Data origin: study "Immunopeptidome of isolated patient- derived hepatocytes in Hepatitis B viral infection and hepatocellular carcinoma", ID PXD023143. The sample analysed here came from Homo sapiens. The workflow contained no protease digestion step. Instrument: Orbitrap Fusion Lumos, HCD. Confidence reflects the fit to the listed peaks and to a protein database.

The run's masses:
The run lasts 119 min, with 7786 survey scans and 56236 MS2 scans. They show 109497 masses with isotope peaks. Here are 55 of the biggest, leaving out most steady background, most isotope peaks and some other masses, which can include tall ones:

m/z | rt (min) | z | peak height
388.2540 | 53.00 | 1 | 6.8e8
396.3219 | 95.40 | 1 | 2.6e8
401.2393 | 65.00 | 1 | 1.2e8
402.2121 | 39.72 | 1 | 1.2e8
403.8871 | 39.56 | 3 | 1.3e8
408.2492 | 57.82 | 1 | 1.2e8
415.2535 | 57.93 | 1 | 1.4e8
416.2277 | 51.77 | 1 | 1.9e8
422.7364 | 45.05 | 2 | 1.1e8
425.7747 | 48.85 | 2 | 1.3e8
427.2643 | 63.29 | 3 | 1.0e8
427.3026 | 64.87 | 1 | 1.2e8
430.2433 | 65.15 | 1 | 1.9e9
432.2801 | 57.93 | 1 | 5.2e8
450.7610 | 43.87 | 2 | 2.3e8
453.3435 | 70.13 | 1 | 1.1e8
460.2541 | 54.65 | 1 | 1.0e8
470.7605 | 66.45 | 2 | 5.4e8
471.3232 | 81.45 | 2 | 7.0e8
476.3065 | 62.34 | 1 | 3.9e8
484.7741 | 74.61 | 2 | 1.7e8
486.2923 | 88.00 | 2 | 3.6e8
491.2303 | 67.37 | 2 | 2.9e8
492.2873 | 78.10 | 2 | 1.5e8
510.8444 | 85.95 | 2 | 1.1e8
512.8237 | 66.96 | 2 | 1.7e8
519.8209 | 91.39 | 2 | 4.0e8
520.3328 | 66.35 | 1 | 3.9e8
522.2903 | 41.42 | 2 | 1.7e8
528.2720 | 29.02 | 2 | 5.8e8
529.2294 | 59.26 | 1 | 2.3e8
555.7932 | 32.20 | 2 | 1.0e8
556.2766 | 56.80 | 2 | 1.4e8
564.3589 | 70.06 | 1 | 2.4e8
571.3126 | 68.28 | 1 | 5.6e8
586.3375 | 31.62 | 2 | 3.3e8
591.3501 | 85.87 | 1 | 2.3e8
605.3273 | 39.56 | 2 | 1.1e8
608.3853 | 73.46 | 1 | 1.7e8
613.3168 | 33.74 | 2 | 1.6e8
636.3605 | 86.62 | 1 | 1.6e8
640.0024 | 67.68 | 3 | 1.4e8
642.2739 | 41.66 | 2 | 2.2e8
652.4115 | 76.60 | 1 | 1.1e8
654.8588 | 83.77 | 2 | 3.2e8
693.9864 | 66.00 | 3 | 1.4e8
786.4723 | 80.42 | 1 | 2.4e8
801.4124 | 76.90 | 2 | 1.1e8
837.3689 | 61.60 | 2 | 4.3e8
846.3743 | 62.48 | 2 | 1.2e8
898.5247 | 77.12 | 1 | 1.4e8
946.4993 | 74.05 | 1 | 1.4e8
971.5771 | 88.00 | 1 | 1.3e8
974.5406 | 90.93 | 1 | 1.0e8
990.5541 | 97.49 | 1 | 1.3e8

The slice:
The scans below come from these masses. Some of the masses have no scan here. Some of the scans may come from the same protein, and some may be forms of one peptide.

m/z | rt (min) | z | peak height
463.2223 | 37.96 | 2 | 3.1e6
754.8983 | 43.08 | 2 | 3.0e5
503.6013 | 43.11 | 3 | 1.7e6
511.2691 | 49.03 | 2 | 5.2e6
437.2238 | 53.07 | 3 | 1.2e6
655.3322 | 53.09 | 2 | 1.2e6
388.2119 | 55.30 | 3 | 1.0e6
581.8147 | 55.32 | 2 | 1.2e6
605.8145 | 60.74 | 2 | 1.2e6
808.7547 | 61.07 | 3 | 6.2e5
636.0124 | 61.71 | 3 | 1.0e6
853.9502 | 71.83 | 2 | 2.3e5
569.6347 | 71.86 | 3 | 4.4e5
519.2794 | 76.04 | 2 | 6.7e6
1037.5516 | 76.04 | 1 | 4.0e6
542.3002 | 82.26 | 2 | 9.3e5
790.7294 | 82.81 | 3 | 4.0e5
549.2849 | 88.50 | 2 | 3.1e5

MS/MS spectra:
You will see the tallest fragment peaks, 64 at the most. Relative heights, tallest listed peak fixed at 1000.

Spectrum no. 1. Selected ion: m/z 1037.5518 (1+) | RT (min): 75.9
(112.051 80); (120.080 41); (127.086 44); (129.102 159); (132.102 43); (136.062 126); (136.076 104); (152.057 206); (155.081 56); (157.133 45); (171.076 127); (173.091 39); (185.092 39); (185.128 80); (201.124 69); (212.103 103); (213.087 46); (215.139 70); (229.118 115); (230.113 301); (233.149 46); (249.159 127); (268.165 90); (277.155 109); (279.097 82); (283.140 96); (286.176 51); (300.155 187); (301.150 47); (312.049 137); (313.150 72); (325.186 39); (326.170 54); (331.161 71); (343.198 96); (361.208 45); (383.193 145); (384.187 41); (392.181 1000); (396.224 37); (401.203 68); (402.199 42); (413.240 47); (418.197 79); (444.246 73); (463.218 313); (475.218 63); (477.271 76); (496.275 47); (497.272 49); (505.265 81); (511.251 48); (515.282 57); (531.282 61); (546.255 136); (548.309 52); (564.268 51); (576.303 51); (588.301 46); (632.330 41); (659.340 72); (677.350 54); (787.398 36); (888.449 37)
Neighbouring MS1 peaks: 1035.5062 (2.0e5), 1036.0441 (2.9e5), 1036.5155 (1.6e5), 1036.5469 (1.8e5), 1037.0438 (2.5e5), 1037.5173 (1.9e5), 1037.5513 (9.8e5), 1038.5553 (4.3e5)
Interpretation: IYDLATQTL
Estimated confidence: 99%
From: Angio-associated migratory cell protein (AAMP, Q13685)
Annotation:
y1 +L 132.102
y2 +T 233.149
y3 +Q 361.208
b2 +IY 277.155
b3 +D 392.181
b4 +L 505.265
b5 +A 576.303
b6 +T 677.350
y2-H2O 215.139
y3-H2O 343.198
y4-H2O 444.246
y5-H2O 515.282
b6-H2O 659.340
b7-H2O 787.398
b8-H2O 888.449
a2 249.159
a4 477.271
a5 548.309
internal LAT-H2O 268.165
internal ATQ-H2O 283.140
internal LAT 286.176
internal DLA 300.155
internal ATQ 301.150
internal TQT-H2O 313.150
internal TQT 331.161
internal DLAT 401.203
internal ATQT 402.199
internal YDLA 463.218
imm(Y) 136.076

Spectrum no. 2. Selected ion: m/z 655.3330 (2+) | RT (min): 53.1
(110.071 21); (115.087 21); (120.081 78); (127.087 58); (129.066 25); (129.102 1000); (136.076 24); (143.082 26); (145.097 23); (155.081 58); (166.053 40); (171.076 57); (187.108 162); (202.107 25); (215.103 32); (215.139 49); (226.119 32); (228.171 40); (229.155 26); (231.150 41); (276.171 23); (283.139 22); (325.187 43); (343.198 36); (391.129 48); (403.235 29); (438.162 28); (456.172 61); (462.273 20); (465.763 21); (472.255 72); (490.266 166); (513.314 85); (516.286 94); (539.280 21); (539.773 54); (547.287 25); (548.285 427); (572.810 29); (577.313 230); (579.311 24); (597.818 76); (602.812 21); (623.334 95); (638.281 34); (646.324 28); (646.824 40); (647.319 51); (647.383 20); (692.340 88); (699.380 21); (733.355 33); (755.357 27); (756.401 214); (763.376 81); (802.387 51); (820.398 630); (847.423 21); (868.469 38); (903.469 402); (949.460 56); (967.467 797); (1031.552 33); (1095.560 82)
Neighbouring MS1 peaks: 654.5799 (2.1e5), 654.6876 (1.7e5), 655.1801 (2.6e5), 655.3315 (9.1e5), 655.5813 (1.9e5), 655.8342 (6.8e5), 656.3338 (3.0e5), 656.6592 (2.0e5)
Interpretation: DVKFGADARALM[Oxidation]
Estimated confidence: 99%
From: 60 kDa heat shock protein, mitochondrial (HSPD1, P10809)
Annotation:
y1 +M[Oxidation] 166.053
y5 577.313
y6 +D 692.340
y7 +A 763.376
y8 +G 820.398
y9 +F 967.467
y10 +K 1095.560
y10^2 548.285
y11^2 +V 597.818
b2 +DV 215.103
b3 +K 343.198
b4 +F 490.266
b5 +G 547.287
b7 +AD 733.355
b11^2 572.810
y2-CH4SO 215.139
y5-CH4SO 513.314
y7-CH4SO 699.380
y8-CH4SO 756.401
y8-H2O 802.387
y9-CH4SO 903.469
y9-H2O 949.460
y10-CH4SO^2 516.286
y10-H2O^2 539.280
y10-NH3^2 539.773
b3-H2O 325.187
b4-H2O 472.255
a2 187.108
a4 462.273
p-CH4SO^2 623.334
p-H2O^2 646.324
p-NH3^2 646.824
internal GA 129.066
internal VK 228.171
internal KF 276.171
imm(F) 120.081
p-NH3^2 iso1 647.319

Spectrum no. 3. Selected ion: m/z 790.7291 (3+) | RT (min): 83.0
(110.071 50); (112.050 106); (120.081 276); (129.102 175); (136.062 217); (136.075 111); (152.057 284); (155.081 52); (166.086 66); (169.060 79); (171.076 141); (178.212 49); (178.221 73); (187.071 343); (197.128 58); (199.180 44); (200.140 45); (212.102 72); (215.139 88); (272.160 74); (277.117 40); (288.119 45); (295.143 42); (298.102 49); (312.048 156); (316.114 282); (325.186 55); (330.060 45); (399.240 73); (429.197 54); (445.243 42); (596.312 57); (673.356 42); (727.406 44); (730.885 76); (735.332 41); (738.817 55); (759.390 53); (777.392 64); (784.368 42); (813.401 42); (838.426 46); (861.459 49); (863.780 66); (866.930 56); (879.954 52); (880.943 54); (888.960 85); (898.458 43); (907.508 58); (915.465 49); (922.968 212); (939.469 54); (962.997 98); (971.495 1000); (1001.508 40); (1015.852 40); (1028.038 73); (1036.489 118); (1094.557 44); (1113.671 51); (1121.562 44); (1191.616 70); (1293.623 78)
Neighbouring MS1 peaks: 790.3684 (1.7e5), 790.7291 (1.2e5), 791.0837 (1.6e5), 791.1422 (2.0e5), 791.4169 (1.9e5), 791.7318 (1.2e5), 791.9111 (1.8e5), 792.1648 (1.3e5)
Interpretation: [Acetyl]-SGELPPNINIKEPRWDQSTF
Estimated confidence: 90%
From: Sideroflexin-1 (SFXN1, Q9H9B4)
Annotation:
y1 +F 166.086
y8 1036.489
y10 +KE 1293.623
y15^2 922.968
y16^2 +P 971.495
y17^2 +L 1028.038
b2 +[Acetyl]-SG 187.071
b3 +E 316.114
b4 +L 429.197
b2-H2O 169.060
b3-H2O 298.102
a3 288.119
internal PN 212.102
internal PNI 325.186
imm(F) 120.081

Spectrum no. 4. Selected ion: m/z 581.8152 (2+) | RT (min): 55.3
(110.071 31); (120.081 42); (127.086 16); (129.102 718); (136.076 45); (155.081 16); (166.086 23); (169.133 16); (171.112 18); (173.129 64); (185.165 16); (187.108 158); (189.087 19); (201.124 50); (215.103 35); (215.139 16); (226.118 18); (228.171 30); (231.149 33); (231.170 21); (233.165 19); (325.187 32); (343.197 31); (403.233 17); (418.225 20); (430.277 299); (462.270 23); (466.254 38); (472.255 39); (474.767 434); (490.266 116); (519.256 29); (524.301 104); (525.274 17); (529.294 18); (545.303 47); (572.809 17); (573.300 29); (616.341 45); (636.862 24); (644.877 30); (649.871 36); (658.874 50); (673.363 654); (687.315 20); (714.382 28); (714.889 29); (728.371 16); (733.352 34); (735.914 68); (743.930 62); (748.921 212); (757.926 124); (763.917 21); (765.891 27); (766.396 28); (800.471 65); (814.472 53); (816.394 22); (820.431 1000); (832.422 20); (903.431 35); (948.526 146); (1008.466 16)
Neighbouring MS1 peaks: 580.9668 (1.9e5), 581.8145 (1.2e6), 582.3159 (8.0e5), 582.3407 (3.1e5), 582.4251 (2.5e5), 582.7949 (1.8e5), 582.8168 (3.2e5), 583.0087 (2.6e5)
Compared with scan 2, this peptide measures about 147.04 Da lighter. The peaks in common include scan 2's b2, b3, b4 and b7. Shifted by that mass: scan 2's y5 to 430.277 (y4 here), y6 to 545.303 (y5 here), y7 to 616.341 (y6 here), y8 to 673.363 (y7 here), y9 to 820.431 (y8 here).
Interpretation: DVKFGADARAL
Estimated confidence: 99%
From: 60 kDa heat shock protein, mitochondrial (HSPD1, P10809)
Annotation:
y4 430.277
y5 +D 545.303
y6 +A 616.341
y7 +G 673.363
y8 +F 820.431
y9 +K 948.526
y9^2 474.767
y10^2 +V 524.301
b2 +DV 215.103
b3 +K 343.197
b4 +F 490.266
b7 +GAD 733.352
y9-NH3^2 466.254
b3-H2O 325.187
b4-H2O 472.255
a2 187.108
a4 462.270
p-H2O^2 572.809
p-NH3^2 573.300
internal VK 228.171
imm(F) 120.081

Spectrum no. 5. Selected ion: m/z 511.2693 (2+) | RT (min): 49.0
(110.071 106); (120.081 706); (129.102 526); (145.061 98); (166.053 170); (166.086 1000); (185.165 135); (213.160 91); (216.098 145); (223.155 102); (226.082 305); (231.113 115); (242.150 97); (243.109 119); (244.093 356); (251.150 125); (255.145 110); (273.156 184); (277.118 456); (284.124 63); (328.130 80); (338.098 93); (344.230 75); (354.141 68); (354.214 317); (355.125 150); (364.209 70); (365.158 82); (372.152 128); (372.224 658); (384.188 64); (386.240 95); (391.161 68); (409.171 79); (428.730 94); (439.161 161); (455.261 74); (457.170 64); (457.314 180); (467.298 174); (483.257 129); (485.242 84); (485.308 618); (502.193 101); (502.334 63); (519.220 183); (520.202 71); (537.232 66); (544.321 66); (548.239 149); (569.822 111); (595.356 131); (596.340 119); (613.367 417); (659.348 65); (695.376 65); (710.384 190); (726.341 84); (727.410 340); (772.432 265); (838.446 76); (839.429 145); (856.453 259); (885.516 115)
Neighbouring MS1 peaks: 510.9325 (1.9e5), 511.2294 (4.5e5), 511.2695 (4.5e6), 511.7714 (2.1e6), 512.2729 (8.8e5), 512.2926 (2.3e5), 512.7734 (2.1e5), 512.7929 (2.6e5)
Interpretation: GSKVIQNEF
Estimated confidence: 99%
From: Fatty acid-binding protein, liver (FABP1, P07148)
Annotation:
y1 +F 166.086
y3 +NE 409.171
y4 +Q 537.232
b2 +GS 145.061
b3 +K 273.156
b4 +V 372.224
b5 +I 485.308
b6 +Q 613.367
b7 +N 727.410
b7^2 364.209
b8 +E 856.453
b8^2 428.730
y2-H2O 277.118
y3-H2O 391.161
y4-H2O 519.220
y4-NH3 520.202
b3-H2O 255.145
b4-H2O 354.214
b5-H2O 467.298
b6-H2O 595.356
b6-NH3 596.340
b7-NH3 710.384
b8-H2O 838.446
b8-NH3 839.429
a4 344.230
a5 457.314
internal VI-CO 185.165
internal VI 213.160
internal NE-CO 216.098
internal NE-H2O 226.082
internal IQ 242.150
internal QN 243.109
internal NE 244.093
internal QNE-H2O 354.141
internal QNE 372.152
internal VIQN 455.261
imm(F) 120.081

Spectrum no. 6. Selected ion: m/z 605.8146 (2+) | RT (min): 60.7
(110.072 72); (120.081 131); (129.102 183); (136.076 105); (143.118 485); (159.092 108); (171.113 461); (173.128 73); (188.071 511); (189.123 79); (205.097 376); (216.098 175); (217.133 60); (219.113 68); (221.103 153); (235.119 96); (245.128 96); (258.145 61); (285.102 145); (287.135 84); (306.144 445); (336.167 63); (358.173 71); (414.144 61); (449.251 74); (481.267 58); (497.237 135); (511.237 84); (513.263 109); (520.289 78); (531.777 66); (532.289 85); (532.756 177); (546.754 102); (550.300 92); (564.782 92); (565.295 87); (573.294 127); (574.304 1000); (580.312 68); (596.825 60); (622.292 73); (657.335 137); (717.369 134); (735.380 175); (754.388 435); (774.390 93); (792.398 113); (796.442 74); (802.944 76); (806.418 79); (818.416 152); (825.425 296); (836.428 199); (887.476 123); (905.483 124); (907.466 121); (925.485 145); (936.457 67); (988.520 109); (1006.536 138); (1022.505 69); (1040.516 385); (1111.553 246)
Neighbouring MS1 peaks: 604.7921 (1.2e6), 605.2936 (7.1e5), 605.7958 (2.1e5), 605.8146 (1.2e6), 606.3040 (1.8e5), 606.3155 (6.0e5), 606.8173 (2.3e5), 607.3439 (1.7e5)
Interpretation: VASQAPHTITW
Estimated confidence: 99%
From: Basement membrane-specific heparan sulfate proteoglycan core protein (HSPG2, P98160)
Annotation:
y1 +W 205.097
y2 +T 306.144
y5 +HTI 657.335
y6 +P 754.388
y7 +A 825.425
y9 +SQ 1040.516
y10 +A 1111.553
b2 +VA 171.113
b3 +S 258.145
b8 792.398
b9 +I 905.483
b10 +T 1006.536
y8-NH3 936.457
y9-H2O 1022.505
b8-H2O 774.390
b9-H2O 887.476
b10-H2O 988.520
a2 143.118
internal SQ 216.098
internal PH 235.119
internal ASQ 287.135
internal PHT 336.167
internal ASQA 358.173
internal PHTI 449.251
internal PHTIT 550.300
imm(H) 110.072
imm(W) 159.092

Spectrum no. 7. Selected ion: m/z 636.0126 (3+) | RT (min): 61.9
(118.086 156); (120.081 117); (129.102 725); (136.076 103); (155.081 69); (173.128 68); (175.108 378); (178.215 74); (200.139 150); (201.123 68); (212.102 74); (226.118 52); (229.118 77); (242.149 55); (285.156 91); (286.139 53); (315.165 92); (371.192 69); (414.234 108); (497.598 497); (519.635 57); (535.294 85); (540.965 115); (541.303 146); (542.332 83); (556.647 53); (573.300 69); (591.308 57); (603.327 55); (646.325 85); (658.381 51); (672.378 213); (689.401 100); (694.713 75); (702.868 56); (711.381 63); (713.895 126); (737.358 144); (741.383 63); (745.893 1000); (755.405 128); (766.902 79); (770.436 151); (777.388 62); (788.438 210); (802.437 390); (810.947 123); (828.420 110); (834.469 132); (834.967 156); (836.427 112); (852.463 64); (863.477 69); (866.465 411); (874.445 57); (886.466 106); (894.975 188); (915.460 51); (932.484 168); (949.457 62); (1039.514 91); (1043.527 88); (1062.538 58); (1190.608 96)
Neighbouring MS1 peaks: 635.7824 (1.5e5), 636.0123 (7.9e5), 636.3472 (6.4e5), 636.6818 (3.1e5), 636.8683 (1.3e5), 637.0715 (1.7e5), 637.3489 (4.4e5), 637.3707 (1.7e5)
Interpretation: AKDVKFGADARALM[Oxidation]LQGV
Estimated confidence: 99%
From: 60 kDa heat shock protein, mitochondrial (HSPD1, P10809)
Annotation:
y1 +V 118.086
y2 +G 175.108
b2 +AK 200.139
b3 +D 315.165
b4 +V 414.234
b5 +K 542.332
b6 +F 689.401
b9 +GAD 932.484
b13^2 672.378
b14^2 +M[Oxidation] 745.893
b15^2 +L 802.437
b16^2 +Q 866.465
b17^2 +G 894.975
y3-H2O 285.156
y3-NH3 286.139
b9-NH3 915.460
internal LQ 242.149
imm(F) 120.081

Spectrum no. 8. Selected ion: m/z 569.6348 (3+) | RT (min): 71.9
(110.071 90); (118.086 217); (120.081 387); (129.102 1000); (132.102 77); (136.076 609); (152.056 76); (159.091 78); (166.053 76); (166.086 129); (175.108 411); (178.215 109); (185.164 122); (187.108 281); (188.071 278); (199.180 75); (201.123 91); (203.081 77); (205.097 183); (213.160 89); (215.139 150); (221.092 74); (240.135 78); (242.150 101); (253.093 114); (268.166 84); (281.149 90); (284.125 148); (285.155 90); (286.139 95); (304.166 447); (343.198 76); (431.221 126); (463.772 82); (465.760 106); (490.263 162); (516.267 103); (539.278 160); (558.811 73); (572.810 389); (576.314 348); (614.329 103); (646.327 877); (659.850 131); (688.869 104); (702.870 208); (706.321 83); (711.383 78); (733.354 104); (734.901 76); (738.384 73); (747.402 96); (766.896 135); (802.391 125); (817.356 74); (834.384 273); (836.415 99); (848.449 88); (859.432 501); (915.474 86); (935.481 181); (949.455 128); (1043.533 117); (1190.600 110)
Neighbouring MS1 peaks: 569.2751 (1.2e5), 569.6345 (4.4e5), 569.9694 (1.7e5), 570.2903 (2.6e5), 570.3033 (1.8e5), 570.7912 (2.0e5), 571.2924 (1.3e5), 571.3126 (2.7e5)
Against scan 7, this peptide measures about 199.13 Da lighter. The peaks in common include scan 7's y1 and y2. Shifted by that mass, divided by the ion's charge: that scan's b5 to 343.198 (b3 here), b6 to 490.263 (b4 here), b9 to 733.354 (b7 here), b13^2 to 572.810 (b11^2 here), b14^2 to 646.327 (b12^2 here).
Interpretation: DVKFGADARALM[Oxidation]LQGV
Estimated confidence: 99%
From: 60 kDa heat shock protein, mitochondrial (HSPD1, P10809)
Annotation:
y1 +V 118.086
y2 +G 175.108
y7 747.402
b3 +DVK 343.198
b4 +F 490.263
b7 +GAD 733.354
b10^2 +ARA 516.267
b11^2 +L 572.810
b12^2 +M[Oxidation] 646.327
b13^2 +L 702.870
b14^2 +Q 766.896
y3-H2O 285.155
y3-NH3 286.139
y14-NH3^2 738.384
a2 187.108
imm(F) 120.081

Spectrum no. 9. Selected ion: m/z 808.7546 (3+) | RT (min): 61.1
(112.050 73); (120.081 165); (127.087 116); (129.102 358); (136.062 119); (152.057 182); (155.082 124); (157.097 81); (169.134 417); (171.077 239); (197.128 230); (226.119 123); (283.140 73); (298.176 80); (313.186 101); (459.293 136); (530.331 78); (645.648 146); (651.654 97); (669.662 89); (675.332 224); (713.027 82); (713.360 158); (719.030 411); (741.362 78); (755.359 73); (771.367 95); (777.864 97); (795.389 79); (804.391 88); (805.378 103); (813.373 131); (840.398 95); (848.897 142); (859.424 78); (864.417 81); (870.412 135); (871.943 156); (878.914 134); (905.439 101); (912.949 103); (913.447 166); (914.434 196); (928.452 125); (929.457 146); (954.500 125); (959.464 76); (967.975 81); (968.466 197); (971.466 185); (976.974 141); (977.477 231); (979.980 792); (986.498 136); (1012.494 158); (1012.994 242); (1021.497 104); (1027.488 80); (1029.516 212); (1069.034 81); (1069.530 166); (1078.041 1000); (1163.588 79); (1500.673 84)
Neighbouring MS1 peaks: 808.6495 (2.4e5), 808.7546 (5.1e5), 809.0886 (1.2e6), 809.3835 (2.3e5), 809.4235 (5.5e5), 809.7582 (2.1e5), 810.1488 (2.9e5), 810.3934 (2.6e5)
Interpretation: VGIPVTDENGNRLGESANAAKQAI
Estimated confidence: 90%
From: Sideroflexin-1 (SFXN1, Q9H9B4)
Annotation:
y4 459.293
y5 +A 530.331
y17^2 871.943
y18^2 +D 929.457
y19^2 +T 979.980
y20^2 +V 1029.516
y21^2 +P 1078.041
y21^3 719.030
b2 +VG 157.097
y3-H2O 313.186
y19-NH3^2 971.466
y21-H2O^2 1069.034
y21-NH3^2 1069.530
a2 129.102
internal PVT 298.176

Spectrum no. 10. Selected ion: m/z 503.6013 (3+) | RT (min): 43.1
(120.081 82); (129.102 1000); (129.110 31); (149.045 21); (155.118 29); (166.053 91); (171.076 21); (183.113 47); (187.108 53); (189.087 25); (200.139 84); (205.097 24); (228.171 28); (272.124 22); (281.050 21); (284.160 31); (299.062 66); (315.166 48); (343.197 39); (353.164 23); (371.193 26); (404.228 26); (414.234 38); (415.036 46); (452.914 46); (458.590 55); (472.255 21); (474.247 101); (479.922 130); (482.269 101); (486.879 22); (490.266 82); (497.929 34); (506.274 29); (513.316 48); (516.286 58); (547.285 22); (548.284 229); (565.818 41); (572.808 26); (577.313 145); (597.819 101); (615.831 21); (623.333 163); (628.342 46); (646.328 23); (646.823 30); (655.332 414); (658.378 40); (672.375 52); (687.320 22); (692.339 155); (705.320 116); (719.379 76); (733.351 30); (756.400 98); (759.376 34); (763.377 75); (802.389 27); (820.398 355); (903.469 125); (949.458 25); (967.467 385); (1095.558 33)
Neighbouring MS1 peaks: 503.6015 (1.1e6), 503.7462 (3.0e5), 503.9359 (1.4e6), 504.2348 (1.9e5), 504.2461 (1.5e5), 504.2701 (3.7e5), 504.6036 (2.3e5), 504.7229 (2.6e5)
Against scan 2, this peptide measures about 199.13 Da heavier. Recurring here: that scan's y5, y6, y7, y8, y9, y10, y10^2 and y11^2. Moved by the same mass, divided by the ion's charge: scan 2's b2 to 414.234 (b4 here), b11^2 to 672.375 (b13^2 here).
Interpretation: AKDVKFGADARALM[Oxidation]
Estimated confidence: 99%
From: 60 kDa heat shock protein, mitochondrial (HSPD1, P10809)
Annotation:
y1 +M[Oxidation] 166.053
y4 +RAL 506.274
y5 +A 577.313
y6 +D 692.339
y7 +A 763.377
y8 +G 820.398
y9 +F 967.467
y10 +K 1095.558
y10^2 548.284
y11^2 +V 597.819
y12^2 +D 655.332
y13^2 +K 719.379
y13^3 479.922
b2 +AK 200.139
b3 +D 315.166
b4 +V 414.234
b12^2 615.831
b13^2 +L 672.375
y5-CH4SO 513.316
y6-CH4SO 628.342
y8-CH4SO 756.400
y8-H2O 802.389
y9-CH4SO 903.469
y9-H2O 949.458
y10-CH4SO^2 516.286
y11-CH4SO^2 565.818
y12-CH4SO^2 623.333
y12-H2O^2 646.328
y12-NH3^2 646.823
b2-NH3 183.113
p-CH4SO^3 482.269
p-NH3^3 497.929
internal FG 205.097
internal VK 228.171
internal KDV 343.197
internal KFGA 404.228
internal DVKF 490.266
imm(F) 120.081

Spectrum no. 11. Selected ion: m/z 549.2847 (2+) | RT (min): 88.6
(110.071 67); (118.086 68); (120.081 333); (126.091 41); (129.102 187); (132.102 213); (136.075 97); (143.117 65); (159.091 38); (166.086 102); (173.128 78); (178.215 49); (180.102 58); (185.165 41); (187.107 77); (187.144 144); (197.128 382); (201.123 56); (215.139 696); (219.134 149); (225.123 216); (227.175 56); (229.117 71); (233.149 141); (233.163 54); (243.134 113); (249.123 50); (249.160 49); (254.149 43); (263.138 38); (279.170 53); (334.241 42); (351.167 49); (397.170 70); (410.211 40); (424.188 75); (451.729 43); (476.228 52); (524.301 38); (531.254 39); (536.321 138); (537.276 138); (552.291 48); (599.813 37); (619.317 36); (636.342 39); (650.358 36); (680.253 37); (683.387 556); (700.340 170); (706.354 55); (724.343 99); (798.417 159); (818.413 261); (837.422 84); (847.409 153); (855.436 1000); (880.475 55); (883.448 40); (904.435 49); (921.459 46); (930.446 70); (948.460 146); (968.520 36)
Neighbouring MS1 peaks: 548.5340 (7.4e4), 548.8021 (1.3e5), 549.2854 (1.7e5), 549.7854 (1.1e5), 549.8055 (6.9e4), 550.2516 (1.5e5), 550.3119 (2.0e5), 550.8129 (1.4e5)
Interpretation: ELGDFRFTL
Estimated confidence: 99%
From: Mannosyl-oligosaccharide glucosidase (MOGS, Q13724)
Annotation:
y1 +L 132.102
y2 +T 233.149
y4 +RF 536.321
y5 +F 683.387
y6 +D 798.417
y7 +G 855.436
y8 +L 968.520
b2 +EL 243.134
y7-H2O 837.422
b2-H2O 225.123
b4-H2O 397.170
b6-H2O 700.340
b6-NH3^2 351.167
b7-H2O 847.409
b8-H2O 948.460
a2 215.139
internal FT 249.123
internal GDFR 476.228
internal FRFT 552.291
imm(F) 120.081

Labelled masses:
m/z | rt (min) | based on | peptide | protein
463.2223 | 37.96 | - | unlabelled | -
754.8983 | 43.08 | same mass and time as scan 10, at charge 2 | AKDVKFGADARALM[Oxidation] | HSPD1
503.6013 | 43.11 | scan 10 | AKDVKFGADARALM[Oxidation] | HSPD1
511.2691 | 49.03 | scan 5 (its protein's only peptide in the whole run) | GSKVIQNEF | FABP1 (rests on one peptide)
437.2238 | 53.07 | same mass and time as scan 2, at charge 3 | DVKFGADARALM[Oxidation] | HSPD1
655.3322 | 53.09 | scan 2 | DVKFGADARALM[Oxidation] | HSPD1
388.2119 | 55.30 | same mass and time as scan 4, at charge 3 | DVKFGADARAL | HSPD1
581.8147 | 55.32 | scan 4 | DVKFGADARAL | HSPD1
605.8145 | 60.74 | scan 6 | VASQAPHTITW | HSPG2
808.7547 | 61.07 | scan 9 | VGIPVTDENGNRLGESANAAKQAI | SFXN1
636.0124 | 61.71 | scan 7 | AKDVKFGADARALM[Oxidation]LQGV | HSPD1
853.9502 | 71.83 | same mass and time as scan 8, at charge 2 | DVKFGADARALM[Oxidation]LQGV | HSPD1
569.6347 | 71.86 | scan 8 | DVKFGADARALM[Oxidation]LQGV | HSPD1
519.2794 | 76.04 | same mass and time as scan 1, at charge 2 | IYDLATQTL | AAMP
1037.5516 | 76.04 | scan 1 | IYDLATQTL | AAMP
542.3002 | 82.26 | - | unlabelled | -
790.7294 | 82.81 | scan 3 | [Acetyl]-SGELPPNINIKEPRWDQSTF | SFXN1
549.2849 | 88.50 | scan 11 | ELGDFRFTL | MOGS

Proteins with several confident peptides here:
- Scans 2, 4, 7, 8 and 10: 5 peptides of 60 kDa heat shock protein, mitochondrial (HSPD1, P10809). These scans cover residues 27-44 of its 573 residues.
- Scans 3 and 9: 2 peptides of Sideroflexin-1 (SFXN1, Q9H9B4). These scans cover residues 2-21 and 203-226 of its 322 residues.